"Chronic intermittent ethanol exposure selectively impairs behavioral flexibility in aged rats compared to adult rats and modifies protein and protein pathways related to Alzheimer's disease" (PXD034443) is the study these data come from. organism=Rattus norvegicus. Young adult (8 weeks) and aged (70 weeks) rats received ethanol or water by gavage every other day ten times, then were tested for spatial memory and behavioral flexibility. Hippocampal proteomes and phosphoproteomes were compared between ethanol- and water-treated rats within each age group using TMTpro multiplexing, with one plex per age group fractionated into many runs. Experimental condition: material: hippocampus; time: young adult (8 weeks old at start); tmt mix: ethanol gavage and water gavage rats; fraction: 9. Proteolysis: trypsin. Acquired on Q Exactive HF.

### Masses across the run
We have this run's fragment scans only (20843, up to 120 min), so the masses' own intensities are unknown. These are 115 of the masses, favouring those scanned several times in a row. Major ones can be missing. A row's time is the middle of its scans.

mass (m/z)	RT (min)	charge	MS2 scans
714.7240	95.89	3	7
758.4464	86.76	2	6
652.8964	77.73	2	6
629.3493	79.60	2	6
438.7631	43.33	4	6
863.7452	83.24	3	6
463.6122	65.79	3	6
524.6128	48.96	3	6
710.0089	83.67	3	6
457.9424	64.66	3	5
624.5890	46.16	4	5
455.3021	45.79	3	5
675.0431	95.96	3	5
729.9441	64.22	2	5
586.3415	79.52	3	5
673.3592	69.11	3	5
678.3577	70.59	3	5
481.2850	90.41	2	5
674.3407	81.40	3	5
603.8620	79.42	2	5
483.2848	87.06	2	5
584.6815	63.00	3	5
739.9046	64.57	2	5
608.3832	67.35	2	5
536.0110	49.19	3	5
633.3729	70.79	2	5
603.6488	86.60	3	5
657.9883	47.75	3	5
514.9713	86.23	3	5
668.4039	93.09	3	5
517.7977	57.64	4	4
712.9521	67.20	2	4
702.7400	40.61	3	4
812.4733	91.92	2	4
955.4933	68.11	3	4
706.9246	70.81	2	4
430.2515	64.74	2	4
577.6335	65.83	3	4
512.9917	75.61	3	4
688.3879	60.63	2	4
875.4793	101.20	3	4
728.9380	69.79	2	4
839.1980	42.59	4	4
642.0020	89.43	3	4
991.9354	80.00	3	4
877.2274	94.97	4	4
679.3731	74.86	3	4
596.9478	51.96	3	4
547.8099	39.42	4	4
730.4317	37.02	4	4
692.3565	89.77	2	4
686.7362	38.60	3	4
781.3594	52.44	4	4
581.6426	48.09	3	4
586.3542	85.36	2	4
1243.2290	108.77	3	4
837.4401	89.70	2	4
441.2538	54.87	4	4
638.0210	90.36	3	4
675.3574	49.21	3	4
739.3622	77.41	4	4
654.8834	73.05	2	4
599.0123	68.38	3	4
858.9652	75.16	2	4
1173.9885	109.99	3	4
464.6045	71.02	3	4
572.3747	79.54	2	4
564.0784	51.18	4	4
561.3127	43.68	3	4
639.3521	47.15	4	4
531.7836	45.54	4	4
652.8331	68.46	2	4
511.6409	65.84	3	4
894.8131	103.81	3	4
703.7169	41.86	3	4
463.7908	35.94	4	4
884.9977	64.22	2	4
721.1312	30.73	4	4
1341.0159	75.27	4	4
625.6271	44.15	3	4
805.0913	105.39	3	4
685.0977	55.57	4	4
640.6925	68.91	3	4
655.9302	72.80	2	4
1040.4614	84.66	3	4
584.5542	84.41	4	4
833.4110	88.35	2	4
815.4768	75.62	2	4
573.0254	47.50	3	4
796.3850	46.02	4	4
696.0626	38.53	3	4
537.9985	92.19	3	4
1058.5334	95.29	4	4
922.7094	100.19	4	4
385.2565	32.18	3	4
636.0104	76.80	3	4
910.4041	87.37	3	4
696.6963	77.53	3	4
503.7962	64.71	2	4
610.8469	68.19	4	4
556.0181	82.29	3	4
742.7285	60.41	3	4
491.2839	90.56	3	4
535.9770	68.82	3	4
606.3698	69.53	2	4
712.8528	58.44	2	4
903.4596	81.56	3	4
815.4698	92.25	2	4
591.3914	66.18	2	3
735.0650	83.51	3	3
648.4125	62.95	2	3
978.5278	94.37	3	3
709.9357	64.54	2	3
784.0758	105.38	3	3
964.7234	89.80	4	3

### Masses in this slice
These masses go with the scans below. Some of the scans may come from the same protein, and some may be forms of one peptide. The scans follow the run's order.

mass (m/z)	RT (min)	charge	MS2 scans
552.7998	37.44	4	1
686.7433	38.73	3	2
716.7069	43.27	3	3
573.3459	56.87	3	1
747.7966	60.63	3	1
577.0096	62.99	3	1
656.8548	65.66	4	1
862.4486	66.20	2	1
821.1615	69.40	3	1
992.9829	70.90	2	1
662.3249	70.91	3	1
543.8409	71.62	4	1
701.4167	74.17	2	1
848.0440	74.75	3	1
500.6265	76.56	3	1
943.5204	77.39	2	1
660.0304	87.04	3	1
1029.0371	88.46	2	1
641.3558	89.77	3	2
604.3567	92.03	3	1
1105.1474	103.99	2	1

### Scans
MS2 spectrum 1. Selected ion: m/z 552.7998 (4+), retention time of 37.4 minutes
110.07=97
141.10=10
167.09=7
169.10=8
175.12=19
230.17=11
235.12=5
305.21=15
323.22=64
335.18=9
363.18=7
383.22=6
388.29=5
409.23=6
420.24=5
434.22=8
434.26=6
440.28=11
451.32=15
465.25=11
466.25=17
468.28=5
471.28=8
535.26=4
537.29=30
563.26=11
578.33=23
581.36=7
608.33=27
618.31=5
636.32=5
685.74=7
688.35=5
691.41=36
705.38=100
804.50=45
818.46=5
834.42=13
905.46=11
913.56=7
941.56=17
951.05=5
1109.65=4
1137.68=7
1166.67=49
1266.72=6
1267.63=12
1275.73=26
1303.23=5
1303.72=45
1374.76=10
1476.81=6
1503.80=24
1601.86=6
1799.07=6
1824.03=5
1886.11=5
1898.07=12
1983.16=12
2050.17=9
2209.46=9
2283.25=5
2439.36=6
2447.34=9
Sequences that fit:
1. [TMTpro]-C[Carbamidomethyl]LLLHPAGHAEPAAGPHR (confidence 99%)
Protein: ATPase WRNIP1 (Wrnip1, Q8CG07)
Fragment assignments: {"175.12": "y1", "409.23": "y3", "466.25": "y4", "537.29": "y5", "608.33": "y6", "705.38": "y7", "834.42": "y8", "905.46": "y9", "1267.63": "y13", "465.25": "b1", "578.33": "b2", "691.41": "b3", "804.50": "b4", "941.56": "b5", "471.28": "b5++", "1109.65": "b7", "1166.67": "b8", "1303.72": "b9", "1374.76": "b10", "1503.80": "b11", "688.35": "y7-NH3", "913.56": "a5", "1275.73": "a9", "141.10": "PA-CO internal", "169.10": "PA internal", "235.12": "HP internal", "363.18": "HPAG internal", "434.22": "PAGHA internal", "563.26": "PAGHAE internal", "110.07": "immonium H", "305.21": "tag ion"}

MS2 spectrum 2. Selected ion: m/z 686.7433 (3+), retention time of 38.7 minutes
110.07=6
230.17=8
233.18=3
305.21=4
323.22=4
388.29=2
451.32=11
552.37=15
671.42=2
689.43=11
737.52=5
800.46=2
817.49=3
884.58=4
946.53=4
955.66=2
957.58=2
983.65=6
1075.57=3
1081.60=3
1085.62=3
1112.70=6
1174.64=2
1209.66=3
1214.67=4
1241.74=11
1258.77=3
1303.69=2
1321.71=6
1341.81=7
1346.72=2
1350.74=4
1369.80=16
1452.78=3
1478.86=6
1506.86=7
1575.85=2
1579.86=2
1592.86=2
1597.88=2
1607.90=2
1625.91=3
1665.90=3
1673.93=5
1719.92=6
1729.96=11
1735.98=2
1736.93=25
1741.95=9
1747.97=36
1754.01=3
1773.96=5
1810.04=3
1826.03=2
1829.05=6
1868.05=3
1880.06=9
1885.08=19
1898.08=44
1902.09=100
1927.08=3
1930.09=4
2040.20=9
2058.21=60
Sequences that fit:
1. [TMTpro]-K[TMTpro]FVEEQHTK[TMTpro] (confidence 99%)
Protein: Synapse-associated protein 1 (Syap1, A6K2N4)
Fragment assignments: {"451.32": "y1", "552.37": "y2", "689.43": "y3", "817.49": "y4", "946.53": "y5", "1075.57": "y6", "1174.64": "y7", "1321.71": "y8", "737.52": "b1", "884.58": "b2", "983.65": "b3", "1112.70": "b4", "1241.74": "b5", "1369.80": "b6", "1506.86": "b7", "1607.90": "b8", "671.42": "y3-H2O", "800.46": "y4-NH3", "1303.69": "y8-H2O", "955.66": "a3", "1341.81": "a6", "1478.86": "a7", "2058.21": "prec", "110.07": "immonium H", "305.21": "tag ion"}

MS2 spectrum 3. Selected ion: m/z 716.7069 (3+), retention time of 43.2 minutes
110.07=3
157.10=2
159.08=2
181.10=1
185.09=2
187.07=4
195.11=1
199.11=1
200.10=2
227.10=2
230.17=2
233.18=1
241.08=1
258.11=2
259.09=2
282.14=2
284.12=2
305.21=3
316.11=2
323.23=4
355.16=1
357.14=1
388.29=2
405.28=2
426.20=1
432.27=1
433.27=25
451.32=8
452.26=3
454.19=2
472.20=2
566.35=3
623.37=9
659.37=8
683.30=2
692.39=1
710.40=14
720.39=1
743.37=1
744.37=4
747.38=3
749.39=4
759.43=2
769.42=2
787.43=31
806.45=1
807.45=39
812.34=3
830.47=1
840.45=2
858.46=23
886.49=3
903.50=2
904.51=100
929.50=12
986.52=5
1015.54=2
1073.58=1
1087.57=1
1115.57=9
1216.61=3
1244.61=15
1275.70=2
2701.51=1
Sequences that fit:
1. [TMTpro]-QPEGAAAGEEPPSGDK[TMTpro] (confidence 99%)
Protein: Synapse-associated protein 1 (Syap1, A6K2N4)
Fragment assignments: {"451.32": "y1", "566.35": "y2", "623.37": "y3", "710.40": "y4", "807.45": "y5", "904.51": "y6", "433.27": "b1", "659.37": "b3", "787.43": "b5", "858.46": "b6", "929.50": "b7", "986.52": "b8", "1115.57": "b9", "1244.61": "b10", "692.39": "y4-H2O", "886.49": "y6-H2O", "1015.54": "y7-H2O", "769.42": "b5-H2O", "840.45": "b6-H2O", "405.28": "a1", "759.43": "a5", "830.47": "a6", "1087.57": "a9", "1216.61": "a10", "157.10": "PS-CO internal", "159.08": "EG-CO internal", "185.09": "PS internal", "187.07": "EG internal", "195.11": "PP internal", "199.11": "PE-CO internal", "200.10": "GAA internal", "227.10": "PE internal", "241.08": "EE-H2O internal", "258.11": "EGA internal", "259.09": "EE internal", "282.14": "PPS internal", "284.12": "PEG internal", "316.11": "GEE internal", "355.16": "PEGA internal", "357.14": "PSGD internal", "426.20": "PEGAA internal", "454.19": "PPSGD internal", "305.21": "tag ion"}

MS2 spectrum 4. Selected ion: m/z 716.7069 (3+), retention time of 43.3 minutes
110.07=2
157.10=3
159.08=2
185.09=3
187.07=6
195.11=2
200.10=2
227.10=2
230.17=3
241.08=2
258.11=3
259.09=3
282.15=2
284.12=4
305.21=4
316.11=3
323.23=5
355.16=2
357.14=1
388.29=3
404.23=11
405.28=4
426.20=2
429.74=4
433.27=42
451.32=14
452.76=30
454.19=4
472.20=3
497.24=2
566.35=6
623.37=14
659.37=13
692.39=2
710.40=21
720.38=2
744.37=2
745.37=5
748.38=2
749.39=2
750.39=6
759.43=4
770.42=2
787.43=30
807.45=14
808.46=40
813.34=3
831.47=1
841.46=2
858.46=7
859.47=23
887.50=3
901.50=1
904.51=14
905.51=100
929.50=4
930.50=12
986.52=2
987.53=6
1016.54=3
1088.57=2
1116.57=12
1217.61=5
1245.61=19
The same precursor as scan 3 and at about the same time. Recurring here: scan 3's b7, b8, y1, y2, y3, y4, y5 and y6.
Sequences that fit:
1. [TMTpro]-QPEGAAAGEEPPSGDK[TMTpro] (confidence 99%)
Protein: Synapse-associated protein 1 (Syap1, A6K2N4)
Fragment assignments: {"451.32": "y1", "566.35": "y2", "623.37": "y3", "710.40": "y4", "807.45": "y5", "404.23": "y5++", "904.51": "y6", "452.76": "y6++", "745.37": "y13++", "433.27": "b1", "659.37": "b3", "787.43": "b5", "858.46": "b6", "929.50": "b7", "986.52": "b8", "692.39": "y4-H2O", "405.28": "a1", "759.43": "a5", "901.50": "a7", "157.10": "PS-CO internal", "159.08": "EG-CO internal", "185.09": "PS internal", "187.07": "EG internal", "195.11": "PP internal", "200.10": "GAA internal", "227.10": "PE internal", "241.08": "EE-H2O internal", "258.11": "EGA internal", "259.09": "EE internal", "282.15": "PPS internal", "284.12": "PEG internal", "316.11": "GEE internal", "355.16": "PEGA internal", "357.14": "PSGD internal", "426.20": "PEGAA internal", "454.19": "PPSGD internal", "497.24": "PEGAAA internal", "305.21": "tag ion"}

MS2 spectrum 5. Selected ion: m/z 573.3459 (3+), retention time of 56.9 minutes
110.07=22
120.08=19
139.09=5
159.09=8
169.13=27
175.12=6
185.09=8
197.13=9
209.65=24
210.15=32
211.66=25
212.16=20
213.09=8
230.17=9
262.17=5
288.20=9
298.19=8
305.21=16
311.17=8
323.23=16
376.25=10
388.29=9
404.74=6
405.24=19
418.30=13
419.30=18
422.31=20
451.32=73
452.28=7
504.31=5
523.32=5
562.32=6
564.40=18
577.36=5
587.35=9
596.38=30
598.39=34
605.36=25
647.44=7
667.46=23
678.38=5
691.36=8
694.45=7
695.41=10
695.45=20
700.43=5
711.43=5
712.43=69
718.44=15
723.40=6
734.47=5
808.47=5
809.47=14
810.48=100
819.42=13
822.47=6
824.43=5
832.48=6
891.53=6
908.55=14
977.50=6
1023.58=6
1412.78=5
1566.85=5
Sequences that fit:
1. [TMTpro]-YELVVDK[TMTpro]SR isolated at M+1 (confidence 45%)
2. [TMTpro]-LVQGYTGPFK[TMTpro] (confidence 5%)
Protein: Laminin subunit alpha-4 (Lama4, F1LTF8), if the peptide is right
Fragment assignments (best match): {"175.12": "y1", "694.45": "y3", "405.24": "y4++", "504.31": "y6++", "809.47": "b4", "908.55": "b5", "1023.58": "b6", "891.53": "y5-NH3", "305.21": "tag ion", "695.45": "y3 isotope", "810.48": "b4 isotope"}

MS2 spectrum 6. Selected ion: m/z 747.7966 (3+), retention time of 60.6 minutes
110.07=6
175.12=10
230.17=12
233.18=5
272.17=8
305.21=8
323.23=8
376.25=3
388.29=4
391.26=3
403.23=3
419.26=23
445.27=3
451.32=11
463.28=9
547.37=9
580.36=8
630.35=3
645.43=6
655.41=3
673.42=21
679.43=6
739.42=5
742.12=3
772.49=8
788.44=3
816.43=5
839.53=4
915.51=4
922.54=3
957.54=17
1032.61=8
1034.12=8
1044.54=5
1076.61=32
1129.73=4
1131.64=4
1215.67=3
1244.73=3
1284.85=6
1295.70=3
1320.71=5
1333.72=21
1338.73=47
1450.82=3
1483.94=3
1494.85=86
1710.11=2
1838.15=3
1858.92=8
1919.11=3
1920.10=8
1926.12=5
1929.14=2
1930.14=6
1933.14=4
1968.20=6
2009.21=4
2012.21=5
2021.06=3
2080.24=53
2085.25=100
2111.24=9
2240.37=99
Sequences that fit:
1. [TMTpro]-K[TMTpro]K[TMTpro]N[Deamidated]AQLLEEVR (confidence 60%)
Protein: ERC protein 2 (Erc2, Q8K3M6), if the peptide is right
Fragment assignments: {"175.12": "y1", "403.23": "y3", "957.54": "y8", "1284.85": "b3", "1483.94": "b5", "1710.11": "b7", "1968.20": "b9", "742.12": "prec-NH3+++", "305.21": "tag ion"}

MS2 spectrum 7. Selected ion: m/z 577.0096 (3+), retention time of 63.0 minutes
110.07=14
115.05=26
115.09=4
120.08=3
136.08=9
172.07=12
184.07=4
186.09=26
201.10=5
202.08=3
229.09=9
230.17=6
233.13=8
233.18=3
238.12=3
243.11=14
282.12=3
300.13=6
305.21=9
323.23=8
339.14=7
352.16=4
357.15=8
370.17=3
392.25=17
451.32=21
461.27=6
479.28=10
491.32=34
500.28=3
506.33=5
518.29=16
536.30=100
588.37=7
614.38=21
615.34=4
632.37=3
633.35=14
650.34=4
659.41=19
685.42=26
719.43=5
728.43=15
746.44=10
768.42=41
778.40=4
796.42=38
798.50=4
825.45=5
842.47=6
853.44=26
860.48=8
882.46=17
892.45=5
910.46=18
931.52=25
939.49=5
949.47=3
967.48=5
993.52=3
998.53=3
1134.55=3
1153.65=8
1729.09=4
Sequences that fit:
1. [TMTpro]-SVPASNAIAYK[TMTpro] (confidence 99%)
Protein: DENN domain containing 4C (Dennd4c, A0ABK0L1E9)
Fragment assignments: {"451.32": "y1", "614.38": "y2", "685.42": "y3", "798.50": "y4", "392.25": "b1", "491.32": "b2", "588.37": "b3", "659.41": "b4", "746.44": "b5", "860.48": "b6", "931.52": "b7", "728.43": "b5-H2O", "842.47": "b6-H2O", "370.17": "PASN internal", "136.08": "immonium Y", "305.21": "tag ion"}

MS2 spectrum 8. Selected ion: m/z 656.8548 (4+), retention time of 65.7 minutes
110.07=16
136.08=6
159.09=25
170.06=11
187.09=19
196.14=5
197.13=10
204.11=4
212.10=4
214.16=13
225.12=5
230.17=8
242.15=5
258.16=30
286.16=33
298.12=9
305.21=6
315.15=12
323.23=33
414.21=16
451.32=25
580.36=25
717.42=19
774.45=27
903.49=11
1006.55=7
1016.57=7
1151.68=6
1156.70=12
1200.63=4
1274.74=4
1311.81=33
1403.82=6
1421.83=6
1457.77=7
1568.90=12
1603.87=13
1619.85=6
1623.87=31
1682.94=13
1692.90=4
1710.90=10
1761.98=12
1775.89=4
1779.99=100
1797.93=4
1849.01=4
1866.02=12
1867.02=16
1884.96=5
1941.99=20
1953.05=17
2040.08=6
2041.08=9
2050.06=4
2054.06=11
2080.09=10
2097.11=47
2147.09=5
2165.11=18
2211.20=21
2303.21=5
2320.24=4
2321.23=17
Sequences that fit:
1. [TMTpro]-VWQLGSSSPNFTLEGHEK[TMTpro] (confidence 90%)
Protein: Coatomer subunit beta' (Copb2, O35142)
Fragment assignments: {"451.32": "y1", "580.36": "y2", "717.42": "y3", "774.45": "y4", "903.49": "y5", "1016.57": "y6", "1457.77": "y10-H2O", "1775.89": "y14-H2O", "110.07": "immonium H", "159.09": "immonium W", "305.21": "tag ion"}

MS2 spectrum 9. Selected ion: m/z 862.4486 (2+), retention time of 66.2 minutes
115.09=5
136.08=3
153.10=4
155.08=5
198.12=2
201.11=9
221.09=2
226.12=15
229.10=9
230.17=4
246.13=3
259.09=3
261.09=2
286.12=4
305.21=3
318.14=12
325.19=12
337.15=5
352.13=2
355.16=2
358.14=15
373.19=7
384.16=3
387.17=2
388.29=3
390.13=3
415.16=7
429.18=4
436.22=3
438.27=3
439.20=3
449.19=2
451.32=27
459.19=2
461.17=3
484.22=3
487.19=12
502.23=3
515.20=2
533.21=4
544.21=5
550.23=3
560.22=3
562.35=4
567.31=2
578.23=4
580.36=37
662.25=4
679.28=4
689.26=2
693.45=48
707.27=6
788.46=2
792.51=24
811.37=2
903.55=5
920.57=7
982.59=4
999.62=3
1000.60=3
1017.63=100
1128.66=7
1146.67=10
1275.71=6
Sequences that fit:
1. YGPMEEPQVIEK[TMTpro] (confidence 99%)
Protein: Phospholipid hydroperoxide glutathione peroxidase (Gpx4, P36970)
Fragment assignments: {"451.32": "y1", "580.36": "y2", "693.45": "y3", "792.51": "y4", "920.57": "y5", "1017.63": "y6", "1146.67": "y7", "1275.71": "y8", "221.09": "b2", "318.14": "b3", "449.19": "b4", "578.23": "b5", "707.27": "b6", "562.35": "y2-H2O", "903.55": "y5-NH3", "999.62": "y6-H2O", "1000.60": "y6-NH3", "1128.66": "y7-H2O", "560.22": "b5-H2O", "689.26": "b6-H2O", "550.23": "a5", "679.28": "a6", "155.08": "GP internal", "198.12": "PQ-CO internal", "201.11": "PM-CO internal", "226.12": "PQ internal", "229.10": "PM internal", "259.09": "EE internal", "261.09": "ME internal", "286.12": "GPM internal", "325.19": "PQV internal", "337.15": "EPQ-H2O internal", "355.16": "EPQ internal", "358.14": "PME internal", "390.13": "MEE internal", "415.16": "GPME internal", "438.27": "PQVI internal", "487.19": "PMEE internal", "567.31": "PQVIE internal", "136.08": "immonium Y", "305.21": "tag ion"}

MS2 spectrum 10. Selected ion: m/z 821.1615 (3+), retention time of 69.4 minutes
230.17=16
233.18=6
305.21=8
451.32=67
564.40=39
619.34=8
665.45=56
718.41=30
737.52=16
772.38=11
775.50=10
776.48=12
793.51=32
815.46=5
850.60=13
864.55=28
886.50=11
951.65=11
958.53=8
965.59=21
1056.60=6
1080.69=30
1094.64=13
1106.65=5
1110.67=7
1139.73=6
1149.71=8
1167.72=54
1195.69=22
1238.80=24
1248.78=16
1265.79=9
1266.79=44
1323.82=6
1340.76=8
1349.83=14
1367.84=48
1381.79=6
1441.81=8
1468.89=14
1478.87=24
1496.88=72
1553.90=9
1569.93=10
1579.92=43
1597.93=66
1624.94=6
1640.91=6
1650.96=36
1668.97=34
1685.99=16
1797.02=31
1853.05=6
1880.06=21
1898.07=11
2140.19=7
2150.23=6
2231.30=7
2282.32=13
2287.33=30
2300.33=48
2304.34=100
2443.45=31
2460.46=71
Sequences that fit:
1. [TMTpro]-K[TMTpro]ITESVTETAQTIK[TMTpro] (confidence 99%)
Protein: Synapse-associated protein 1 (Syap1, A6K2N4)
Fragment assignments: {"451.32": "y1", "564.40": "y2", "665.45": "y3", "793.51": "y4", "864.55": "y5", "965.59": "y6", "1094.64": "y7", "1195.69": "y8", "1381.79": "y10", "737.52": "b1", "850.60": "b2", "951.65": "b3", "1080.69": "b4", "1167.72": "b5", "1266.79": "b6", "1367.84": "b7", "1496.88": "b8", "1597.93": "b9", "1668.97": "b10", "1797.02": "b11", "1898.07": "b12", "775.50": "y4-H2O", "776.48": "y4-NH3", "1149.71": "b5-H2O", "1248.78": "b6-H2O", "1349.83": "b7-H2O", "1478.87": "b8-H2O", "1579.92": "b9-H2O", "1650.96": "b10-H2O", "1880.06": "b12-H2O", "1139.73": "a5", "1238.80": "a6", "1468.89": "a8", "1569.93": "a9", "305.21": "tag ion"}

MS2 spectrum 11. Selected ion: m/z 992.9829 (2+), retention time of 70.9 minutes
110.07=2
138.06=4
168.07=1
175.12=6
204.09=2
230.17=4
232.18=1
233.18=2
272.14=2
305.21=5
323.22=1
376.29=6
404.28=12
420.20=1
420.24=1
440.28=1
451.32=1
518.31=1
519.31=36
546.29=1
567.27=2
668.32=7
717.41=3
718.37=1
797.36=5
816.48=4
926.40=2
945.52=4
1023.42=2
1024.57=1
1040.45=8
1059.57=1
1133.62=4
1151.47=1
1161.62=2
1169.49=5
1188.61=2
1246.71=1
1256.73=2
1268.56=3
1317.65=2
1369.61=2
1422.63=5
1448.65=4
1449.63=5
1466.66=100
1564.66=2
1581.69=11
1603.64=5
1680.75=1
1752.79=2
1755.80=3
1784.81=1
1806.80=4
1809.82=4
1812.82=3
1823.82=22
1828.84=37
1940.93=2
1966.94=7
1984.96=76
Sequences that fit:
1. [TMTpro]-VDPTVENEETFMNR (confidence 99%)
Protein: Mortality factor 4-like protein 1 (Morf4l1, Q6AYU1)
Fragment assignments: {"175.12": "y1", "420.20": "y3", "567.27": "y4", "668.32": "y5", "797.36": "y6", "926.40": "y7", "1040.45": "y8", "1169.49": "y9", "1268.56": "y10", "1369.61": "y11", "1466.66": "y12", "1581.69": "y13", "404.28": "b1", "519.31": "b2", "717.41": "b4", "816.48": "b5", "945.52": "b6", "1059.57": "b7", "1188.61": "b8", "1317.65": "b9", "272.14": "y2-NH3", "1023.42": "y8-NH3", "1151.47": "y9-H2O", "1448.65": "y12-H2O", "1449.63": "y12-NH3", "1564.66": "y13-NH3", "376.29": "a1", "1984.96": "prec", "305.21": "tag ion"}

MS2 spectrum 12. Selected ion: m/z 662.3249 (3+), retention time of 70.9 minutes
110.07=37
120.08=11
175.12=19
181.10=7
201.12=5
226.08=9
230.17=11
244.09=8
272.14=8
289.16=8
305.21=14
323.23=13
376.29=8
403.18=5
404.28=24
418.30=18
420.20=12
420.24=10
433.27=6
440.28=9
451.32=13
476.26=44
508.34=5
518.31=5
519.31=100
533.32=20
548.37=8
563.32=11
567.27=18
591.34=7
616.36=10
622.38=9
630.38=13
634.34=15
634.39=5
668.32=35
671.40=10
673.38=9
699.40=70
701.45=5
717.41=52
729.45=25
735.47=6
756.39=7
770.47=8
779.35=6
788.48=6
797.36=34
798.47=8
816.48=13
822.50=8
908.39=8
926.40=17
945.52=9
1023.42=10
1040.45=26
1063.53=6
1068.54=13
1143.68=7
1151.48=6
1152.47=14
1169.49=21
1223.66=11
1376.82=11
The same neutral mass as scan 11, at another charge and at about the same time. Shared peaks include that scan's y1, y3, y4, y5, y6, y7, y8 and y9.
Sequences that fit:
1. [TMTpro]-VDPTVENEETFMNR (confidence 99%)
Protein: Mortality factor 4-like protein 1 (Morf4l1, Q6AYU1)
Fragment assignments: {"175.12": "y1", "289.16": "y2", "420.20": "y3", "567.27": "y4", "668.32": "y5", "797.36": "y6", "926.40": "y7", "1040.45": "y8", "1169.49": "y9", "404.28": "b1", "519.31": "b2", "616.36": "b3", "717.41": "b4", "816.48": "b5", "945.52": "b6", "272.14": "y2-NH3", "403.18": "y3-NH3", "779.35": "y6-H2O", "908.39": "y7-H2O", "1023.42": "y8-NH3", "1151.48": "y9-H2O", "1152.47": "y9-NH3", "699.40": "b4-H2O", "798.47": "b5-H2O", "376.29": "a1", "788.48": "a5", "201.12": "TV internal", "226.08": "EN-H2O internal", "244.09": "EN internal", "120.08": "immonium F", "305.21": "tag ion"}

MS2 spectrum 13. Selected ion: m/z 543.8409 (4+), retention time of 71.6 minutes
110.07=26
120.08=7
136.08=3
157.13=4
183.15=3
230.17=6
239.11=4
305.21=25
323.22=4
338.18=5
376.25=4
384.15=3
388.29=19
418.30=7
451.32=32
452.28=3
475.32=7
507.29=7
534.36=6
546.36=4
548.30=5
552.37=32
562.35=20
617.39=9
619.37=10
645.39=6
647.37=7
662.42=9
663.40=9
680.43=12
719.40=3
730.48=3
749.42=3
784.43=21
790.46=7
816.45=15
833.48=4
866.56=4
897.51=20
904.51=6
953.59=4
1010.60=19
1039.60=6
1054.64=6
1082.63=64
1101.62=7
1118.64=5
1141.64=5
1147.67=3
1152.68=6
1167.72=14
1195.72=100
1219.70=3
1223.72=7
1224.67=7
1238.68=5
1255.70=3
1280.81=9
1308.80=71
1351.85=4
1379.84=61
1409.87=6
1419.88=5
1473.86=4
Sequences that fit:
1. [TMTpro]-K[TMTpro]ESELLALQTK[TMTpro] (confidence 90%)
2. [TMTpro]-K[TMTpro]DTELLALQTK[TMTpro] (confidence 10%)
Protein: ERC protein 2 (Erc2, Q8K3M6)
Fragment assignments (best match): {"451.32": "y1", "552.37": "y2", "680.43": "y3", "866.56": "b2", "953.59": "b3", "1082.63": "b4", "1195.72": "b5", "1308.80": "b6", "1379.84": "b7", "534.36": "y2-H2O", "662.42": "y3-H2O", "663.40": "y3-NH3", "645.39": "y9-NH3++", "1054.64": "a4", "1167.72": "a5", "1280.81": "a6", "1351.85": "a7", "305.21": "tag ion"}

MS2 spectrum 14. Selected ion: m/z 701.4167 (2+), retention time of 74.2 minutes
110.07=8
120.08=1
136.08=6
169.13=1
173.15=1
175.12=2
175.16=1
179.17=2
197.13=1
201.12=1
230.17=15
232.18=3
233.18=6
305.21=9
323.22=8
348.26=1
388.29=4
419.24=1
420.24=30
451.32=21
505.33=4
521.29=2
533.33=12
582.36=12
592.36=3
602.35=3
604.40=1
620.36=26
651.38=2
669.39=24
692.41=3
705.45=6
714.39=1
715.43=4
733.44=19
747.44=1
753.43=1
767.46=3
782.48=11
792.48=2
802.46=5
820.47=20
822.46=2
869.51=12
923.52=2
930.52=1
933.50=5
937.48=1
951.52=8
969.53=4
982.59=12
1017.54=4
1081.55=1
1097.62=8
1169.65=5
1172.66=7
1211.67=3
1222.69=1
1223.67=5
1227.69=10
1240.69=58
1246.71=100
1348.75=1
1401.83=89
Sequences that fit:
1. [TMTpro]-DLSLSMK[TMTpro] (confidence 99%)
Protein: WD repeat-containing protein 44 (Wdr44, Q9R037)
Fragment assignments: {"451.32": "y1", "582.36": "y2", "669.39": "y3", "782.48": "y4", "869.51": "y5", "982.59": "y6", "420.24": "b1", "533.33": "b2", "620.36": "b3", "733.44": "b4", "820.47": "b5", "951.52": "b6", "651.38": "y3-H2O", "602.35": "b3-H2O", "715.43": "b4-H2O", "802.46": "b5-H2O", "933.50": "b6-H2O", "505.33": "a2", "592.36": "a3", "705.45": "a4", "792.48": "a5", "923.52": "a6", "692.41": "prec-H2O++", "1401.83": "prec", "305.21": "tag ion"}

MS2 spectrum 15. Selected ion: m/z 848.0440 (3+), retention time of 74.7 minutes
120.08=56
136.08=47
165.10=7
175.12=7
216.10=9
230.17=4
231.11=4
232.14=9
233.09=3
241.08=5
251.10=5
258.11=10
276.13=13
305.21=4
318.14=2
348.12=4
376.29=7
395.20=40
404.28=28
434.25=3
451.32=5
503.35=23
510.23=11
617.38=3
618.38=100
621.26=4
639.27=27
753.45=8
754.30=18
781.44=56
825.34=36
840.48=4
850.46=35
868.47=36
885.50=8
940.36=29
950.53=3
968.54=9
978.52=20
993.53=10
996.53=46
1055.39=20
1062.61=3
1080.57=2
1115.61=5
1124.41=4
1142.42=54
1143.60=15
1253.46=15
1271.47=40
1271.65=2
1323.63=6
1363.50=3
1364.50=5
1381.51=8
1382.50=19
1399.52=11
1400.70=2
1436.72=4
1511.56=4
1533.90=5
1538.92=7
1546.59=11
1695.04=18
Sequences that fit:
1. [TMTpro]-VVDYSQFQESDDADEDYGR (confidence 99%)
Protein: Nuclear ubiquitous casein and cyclin-dependent kinase substrate 1 (Nucks1, Q9EPJ0)
Fragment assignments: {"175.12": "y1", "232.14": "y2", "395.20": "y3", "510.23": "y4", "639.27": "y5", "754.30": "y6", "825.34": "y7", "940.36": "y8", "1055.39": "y9", "1142.42": "y10", "1271.47": "y11", "1399.52": "y12", "1546.59": "y13", "404.28": "b1", "503.35": "b2", "618.38": "b3", "781.44": "b4", "868.47": "b5", "996.53": "b6", "1143.60": "b7", "1400.70": "b9", "621.26": "y5-H2O", "1124.41": "y10-H2O", "1253.46": "y11-H2O", "1381.51": "y12-H2O", "1382.50": "y12-NH3", "850.46": "b5-H2O", "978.52": "b6-H2O", "376.29": "a1", "753.45": "a4", "840.48": "a5", "968.54": "a6", "1115.61": "a7", "216.10": "SQ internal", "233.09": "YS-H2O internal", "251.10": "YS internal", "258.11": "QE internal", "276.13": "QF internal", "120.08": "immonium F", "136.08": "immonium Y", "305.21": "tag ion"}

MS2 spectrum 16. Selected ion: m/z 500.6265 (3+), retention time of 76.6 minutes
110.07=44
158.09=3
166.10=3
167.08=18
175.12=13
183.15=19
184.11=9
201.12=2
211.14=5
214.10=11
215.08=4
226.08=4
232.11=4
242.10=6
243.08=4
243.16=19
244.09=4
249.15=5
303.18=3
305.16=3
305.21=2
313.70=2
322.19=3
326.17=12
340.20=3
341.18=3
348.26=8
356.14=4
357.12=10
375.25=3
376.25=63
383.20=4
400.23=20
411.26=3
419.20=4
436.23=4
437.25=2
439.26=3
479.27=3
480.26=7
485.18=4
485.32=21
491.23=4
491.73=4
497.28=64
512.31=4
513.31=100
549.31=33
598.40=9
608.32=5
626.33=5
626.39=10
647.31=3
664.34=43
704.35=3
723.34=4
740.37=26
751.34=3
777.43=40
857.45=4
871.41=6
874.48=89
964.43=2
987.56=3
Sequences that fit:
1. [TMTpro]-AHLPLDINFR (confidence 99%)
Protein: Laminin subunit alpha-4 (Lama4, F1LTF8)
Fragment assignments: {"175.12": "y1", "322.19": "y2", "436.23": "y3", "549.31": "y4", "664.34": "y5", "777.43": "y6", "874.48": "y7", "987.56": "y8", "376.25": "b1", "513.31": "b2", "626.39": "b3", "313.70": "b3++", "158.09": "y1-NH3", "305.16": "y2-NH3", "419.20": "y3-NH3", "647.31": "y5-NH3", "857.45": "y7-NH3", "348.26": "a1", "485.32": "a2", "598.40": "a3", "183.15": "LP-CO internal", "211.14": "LP internal", "326.17": "PLD internal", "439.26": "LPLD internal", "110.07": "immonium H", "305.21": "tag ion"}

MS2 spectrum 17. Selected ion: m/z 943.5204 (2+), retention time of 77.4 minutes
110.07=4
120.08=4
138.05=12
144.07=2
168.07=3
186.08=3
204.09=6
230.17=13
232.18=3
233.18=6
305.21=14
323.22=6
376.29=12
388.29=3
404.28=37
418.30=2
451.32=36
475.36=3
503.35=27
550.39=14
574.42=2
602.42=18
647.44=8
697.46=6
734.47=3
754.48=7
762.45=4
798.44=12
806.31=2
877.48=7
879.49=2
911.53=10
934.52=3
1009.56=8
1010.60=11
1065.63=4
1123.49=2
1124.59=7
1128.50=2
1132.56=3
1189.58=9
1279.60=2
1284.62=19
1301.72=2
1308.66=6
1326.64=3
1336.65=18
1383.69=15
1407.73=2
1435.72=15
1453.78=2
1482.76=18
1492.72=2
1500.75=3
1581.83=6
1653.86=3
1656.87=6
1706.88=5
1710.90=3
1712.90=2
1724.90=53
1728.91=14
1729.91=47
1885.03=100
Sequences that fit:
1. [TMTpro]-VVVC[Carbamidomethyl]DN[Ammonia-loss]GTGFVK[TMTpro] (confidence 70%)
Protein: Actin-related protein 2 (Actr2, Q5M7U6), if the peptide is right
Fragment assignments: {"451.32": "y1", "550.39": "y2", "697.46": "y3", "754.48": "y4", "1009.56": "y7", "1124.59": "y8", "1284.62": "y9", "1383.69": "y10", "1482.76": "y11", "404.28": "b1", "503.35": "b2", "602.42": "b3", "762.45": "b4", "877.48": "b5", "1132.56": "b8", "1189.58": "b9", "1336.65": "b10", "1435.72": "b11", "376.29": "a1", "475.36": "a2", "574.42": "a3", "1308.66": "a10", "1407.73": "a11", "934.52": "prec-H2O++", "120.08": "immonium F", "305.21": "tag ion"}

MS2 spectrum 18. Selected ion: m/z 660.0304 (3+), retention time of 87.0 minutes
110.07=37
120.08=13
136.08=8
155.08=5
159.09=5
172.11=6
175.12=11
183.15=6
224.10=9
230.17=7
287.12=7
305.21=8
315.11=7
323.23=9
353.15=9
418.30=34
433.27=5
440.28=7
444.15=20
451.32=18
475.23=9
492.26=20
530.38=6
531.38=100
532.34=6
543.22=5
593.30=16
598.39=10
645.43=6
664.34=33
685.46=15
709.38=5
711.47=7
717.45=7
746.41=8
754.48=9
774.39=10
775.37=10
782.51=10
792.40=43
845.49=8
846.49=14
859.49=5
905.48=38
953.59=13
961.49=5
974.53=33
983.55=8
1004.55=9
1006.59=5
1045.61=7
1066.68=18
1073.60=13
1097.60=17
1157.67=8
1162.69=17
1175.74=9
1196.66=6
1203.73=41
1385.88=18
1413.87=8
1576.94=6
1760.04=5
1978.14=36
Sequences that fit:
1. [TMTpro]-LIPGC[Carbamidomethyl]EVIQATPYGR (confidence 99%)
Protein: DENN domain containing 4C (Dennd4c, A0ABK0L1E9)
Fragment assignments: {"175.12": "y1", "492.26": "y4", "593.30": "y5", "664.34": "y6", "792.40": "y7", "905.48": "y8", "1004.55": "y9", "418.30": "b1", "531.38": "b2", "685.46": "b4", "845.49": "b5", "974.53": "b6", "1073.60": "b7", "475.23": "y4-NH3", "774.39": "y7-H2O", "775.37": "y7-NH3", "1045.61": "a7", "155.08": "PG internal", "315.11": "PGC[Carbamidomethyl] internal", "444.15": "PGC[Carbamidomethyl]E internal", "543.22": "PGC[Carbamidomethyl]EV internal", "136.08": "immonium Y", "305.21": "tag ion"}

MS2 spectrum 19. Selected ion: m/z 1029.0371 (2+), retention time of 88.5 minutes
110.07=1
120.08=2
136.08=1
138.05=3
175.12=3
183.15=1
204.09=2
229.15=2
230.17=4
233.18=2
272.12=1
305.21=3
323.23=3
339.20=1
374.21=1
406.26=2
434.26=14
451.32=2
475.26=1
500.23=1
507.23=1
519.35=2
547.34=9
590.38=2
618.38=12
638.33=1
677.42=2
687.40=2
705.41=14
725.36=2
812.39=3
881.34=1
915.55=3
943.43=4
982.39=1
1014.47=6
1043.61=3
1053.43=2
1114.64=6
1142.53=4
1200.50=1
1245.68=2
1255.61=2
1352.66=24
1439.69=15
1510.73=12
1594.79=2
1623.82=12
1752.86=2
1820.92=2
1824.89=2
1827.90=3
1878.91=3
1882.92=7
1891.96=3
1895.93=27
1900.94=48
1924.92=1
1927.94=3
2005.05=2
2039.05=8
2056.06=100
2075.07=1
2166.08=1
Sequences that fit:
1. [TMTpro]-ELASPLQAMSSYTAAGR (confidence 99%)
Protein: Neurolysin, mitochondrial (Nln, P42676)
Fragment assignments: {"175.12": "y1", "374.21": "y4", "475.26": "y5", "638.33": "y6", "725.36": "y7", "812.39": "y8", "943.43": "y9", "1014.47": "y10", "1142.53": "y11", "1255.61": "y12", "1352.66": "y13", "1439.69": "y14", "1510.73": "y15", "1623.82": "y16", "434.26": "b1", "547.34": "b2", "618.38": "b3", "705.41": "b4", "915.55": "b6", "1043.61": "b7", "1114.64": "b8", "1245.68": "b9", "687.40": "b4-H2O", "406.26": "a1", "519.35": "a2", "590.38": "a3", "677.42": "a4", "339.20": "PLQ internal", "136.08": "immonium Y", "305.21": "tag ion"}

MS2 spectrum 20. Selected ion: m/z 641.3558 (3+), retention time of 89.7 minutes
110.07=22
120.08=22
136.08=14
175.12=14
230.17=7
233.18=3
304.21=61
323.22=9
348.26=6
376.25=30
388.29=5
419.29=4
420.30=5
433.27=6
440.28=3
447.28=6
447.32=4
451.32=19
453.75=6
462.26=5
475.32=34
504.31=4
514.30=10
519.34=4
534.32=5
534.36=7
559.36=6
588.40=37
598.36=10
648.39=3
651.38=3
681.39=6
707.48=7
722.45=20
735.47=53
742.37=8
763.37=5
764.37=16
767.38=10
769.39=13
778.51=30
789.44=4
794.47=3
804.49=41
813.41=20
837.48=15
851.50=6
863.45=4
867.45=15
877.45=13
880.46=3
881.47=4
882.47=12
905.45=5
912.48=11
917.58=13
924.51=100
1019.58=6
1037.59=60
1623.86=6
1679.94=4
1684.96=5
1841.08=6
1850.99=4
Sequences that fit:
1. HMVFLGGAVLADIM[Oxidation]K[TMTpro] (confidence 30%)
Protein: Actin-related protein 2 (Actr2, Q5M7U6), if the peptide is right
Fragment assignments: {"451.32": "y1", "598.36": "y2", "742.37": "b7", "813.41": "b8", "912.48": "b9", "534.36": "y2-CH4SO", "110.07": "immonium H", "120.08": "immonium F"}

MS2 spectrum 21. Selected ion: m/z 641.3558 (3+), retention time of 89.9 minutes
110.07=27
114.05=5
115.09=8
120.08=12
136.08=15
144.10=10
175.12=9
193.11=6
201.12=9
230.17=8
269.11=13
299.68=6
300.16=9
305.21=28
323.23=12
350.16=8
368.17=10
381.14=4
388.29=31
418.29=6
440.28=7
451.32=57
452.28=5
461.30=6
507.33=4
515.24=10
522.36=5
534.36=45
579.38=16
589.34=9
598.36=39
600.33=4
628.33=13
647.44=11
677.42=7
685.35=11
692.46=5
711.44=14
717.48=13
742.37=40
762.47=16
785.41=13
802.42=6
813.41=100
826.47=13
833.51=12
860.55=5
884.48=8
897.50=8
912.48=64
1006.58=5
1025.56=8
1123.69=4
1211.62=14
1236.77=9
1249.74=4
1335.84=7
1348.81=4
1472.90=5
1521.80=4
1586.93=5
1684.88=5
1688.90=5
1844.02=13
Sequences that fit:
1. HMVFLGGAVLADIM[Oxidation]K[TMTpro] (confidence 99%)
Protein: Actin-related protein 2 (Actr2, Q5M7U6)
Fragment assignments: {"451.32": "y1", "598.36": "y2", "299.68": "y2++", "711.44": "y3", "826.47": "y4", "897.50": "y5", "269.11": "b2", "368.17": "b3", "515.24": "b4", "628.33": "b5", "685.35": "b6", "742.37": "b7", "813.41": "b8", "912.48": "b9", "1025.56": "b10", "1211.62": "b12", "534.36": "y2-CH4SO", "647.44": "y3-CH4SO", "762.47": "y4-CH4SO", "833.51": "y5-CH4SO", "884.48": "y14-NH3++", "350.16": "b3-H2O", "600.33": "a5", "785.41": "a8", "300.16": "LAD internal", "110.07": "immonium H", "120.08": "immonium F", "305.21": "tag ion"}

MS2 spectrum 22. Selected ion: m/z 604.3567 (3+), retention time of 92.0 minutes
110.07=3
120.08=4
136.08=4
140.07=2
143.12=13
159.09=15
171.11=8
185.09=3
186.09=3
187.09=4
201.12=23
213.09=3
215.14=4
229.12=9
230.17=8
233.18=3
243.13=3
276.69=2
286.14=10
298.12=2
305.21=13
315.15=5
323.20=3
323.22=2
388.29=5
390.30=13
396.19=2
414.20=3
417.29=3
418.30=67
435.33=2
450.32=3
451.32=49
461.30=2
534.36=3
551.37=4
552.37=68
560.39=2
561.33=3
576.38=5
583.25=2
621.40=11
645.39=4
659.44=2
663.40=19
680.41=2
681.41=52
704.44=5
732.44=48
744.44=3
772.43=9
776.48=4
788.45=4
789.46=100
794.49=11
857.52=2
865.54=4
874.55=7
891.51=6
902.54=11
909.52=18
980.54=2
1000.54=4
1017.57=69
Sequences that fit:
1. [TMTpro]-IWQGIDIETK[TMTpro] (confidence 99%)
Protein: Calcineurin B homologous protein 3 (Tesc, A0ABK0LJW1)
Fragment assignments: {"451.32": "y1", "552.37": "y2", "276.69": "y2++", "681.41": "y3", "794.49": "y4", "909.52": "y5", "418.30": "b1", "732.44": "b3", "789.46": "b4", "902.54": "b5", "1017.57": "b6", "534.36": "y2-H2O", "663.40": "y3-H2O", "776.48": "y4-H2O", "891.51": "y5-H2O", "772.43": "b4-NH3", "1000.54": "b6-NH3", "390.30": "a1", "576.38": "a2", "704.44": "a3", "874.55": "a5", "143.12": "GI-CO internal", "171.11": "GI internal", "186.09": "QG internal", "201.12": "ID-CO internal", "215.14": "IE-CO internal", "229.12": "ID internal", "243.13": "IE internal", "286.14": "GID internal", "315.15": "WQ internal", "414.20": "QGID internal", "159.09": "immonium W", "305.21": "tag ion"}

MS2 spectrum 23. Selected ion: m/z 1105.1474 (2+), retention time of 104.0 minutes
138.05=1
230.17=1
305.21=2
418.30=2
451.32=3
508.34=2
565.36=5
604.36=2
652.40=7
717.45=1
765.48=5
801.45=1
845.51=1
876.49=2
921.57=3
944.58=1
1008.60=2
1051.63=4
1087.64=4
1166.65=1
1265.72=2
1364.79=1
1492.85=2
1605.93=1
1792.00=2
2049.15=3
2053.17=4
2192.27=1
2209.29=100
Sequences that fit:
1. [TMTpro]-LGEIQVVDANSLLAPLPR (confidence 90%)
Protein: Cytosolic endo-beta-N-acetylglucosaminidase (Engase, A6HL61)
Fragment assignments: {"1051.63": "y10", "1166.65": "y11", "1265.72": "y12", "1364.79": "y13", "1492.85": "y14", "1605.93": "y15", "1792.00": "y17", "418.30": "b1", "604.36": "b3", "717.45": "b4", "845.51": "b5", "944.58": "b6", "2209.29": "prec", "305.21": "tag ion"}

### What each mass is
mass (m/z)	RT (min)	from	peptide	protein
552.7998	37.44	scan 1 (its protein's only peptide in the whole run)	[TMTpro]-C[Carbamidomethyl]LLLHPAGHAEPAAGPHR	Wrnip1 (rests on one peptide)
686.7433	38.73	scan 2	[TMTpro]-K[TMTpro]FVEEQHTK[TMTpro]	Syap1
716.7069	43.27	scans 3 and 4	[TMTpro]-QPEGAAAGEEPPSGDK[TMTpro]	Syap1
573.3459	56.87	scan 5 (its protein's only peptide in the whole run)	[TMTpro]-YELVVDK[TMTpro]SR isolated at M+1 (only a guess)	Lama4, if the peptide is right (rests on one peptide)
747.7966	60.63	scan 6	[TMTpro]-K[TMTpro]K[TMTpro]N[Deamidated]AQLLEEVR (uncertain)	Erc2, if the peptide is right
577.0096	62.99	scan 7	[TMTpro]-SVPASNAIAYK[TMTpro]	Dennd4c
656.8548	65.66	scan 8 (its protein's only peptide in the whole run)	[TMTpro]-VWQLGSSSPNFTLEGHEK[TMTpro]	Copb2 (rests on one peptide)
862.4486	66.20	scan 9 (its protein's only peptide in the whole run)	YGPMEEPQVIEK[TMTpro]	Gpx4 (rests on one peptide)
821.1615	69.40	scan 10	[TMTpro]-K[TMTpro]ITESVTETAQTIK[TMTpro]	Syap1
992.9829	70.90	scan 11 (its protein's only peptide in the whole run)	[TMTpro]-VDPTVENEETFMNR	Morf4l1 (rests on one peptide)
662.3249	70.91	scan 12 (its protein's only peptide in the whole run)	[TMTpro]-VDPTVENEETFMNR	Morf4l1 (rests on one peptide)
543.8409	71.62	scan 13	[TMTpro]-K[TMTpro]ESELLALQTK[TMTpro]	Erc2
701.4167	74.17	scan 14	[TMTpro]-DLSLSMK[TMTpro]	Wdr44
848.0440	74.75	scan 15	[TMTpro]-VVDYSQFQESDDADEDYGR	Nucks1
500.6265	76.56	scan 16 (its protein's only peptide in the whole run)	[TMTpro]-AHLPLDINFR	Lama4 (rests on one peptide)
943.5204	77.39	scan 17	[TMTpro]-VVVC[Carbamidomethyl]DN[Ammonia-loss]GTGFVK[TMTpro] (uncertain)	Actr2, if the peptide is right
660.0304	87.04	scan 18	[TMTpro]-LIPGC[Carbamidomethyl]EVIQATPYGR	Dennd4c
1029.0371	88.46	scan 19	[TMTpro]-ELASPLQAMSSYTAAGR	Nln
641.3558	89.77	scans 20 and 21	HMVFLGGAVLADIM[Oxidation]K[TMTpro]	Actr2
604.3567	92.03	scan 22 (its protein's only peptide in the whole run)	[TMTpro]-IWQGIDIETK[TMTpro]	Tesc (rests on one peptide)
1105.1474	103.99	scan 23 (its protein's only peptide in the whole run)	[TMTpro]-LGEIQVVDANSLLAPLPR	Engase (rests on one peptide)

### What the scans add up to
- Scans 2, 3, 4 and 10: 3 peptides of Synapse-associated protein 1 (Syap1, A6K2N4). These scans cover residues 13-28, 80-93 and 119-127 of its 360 residues.
- Scans 7 and 18: 2 peptides of DENN domain containing 4C (Dennd4c, A0ABK0L1E9). These scans cover residues 112-126 and 199-209 of its 1951 residues.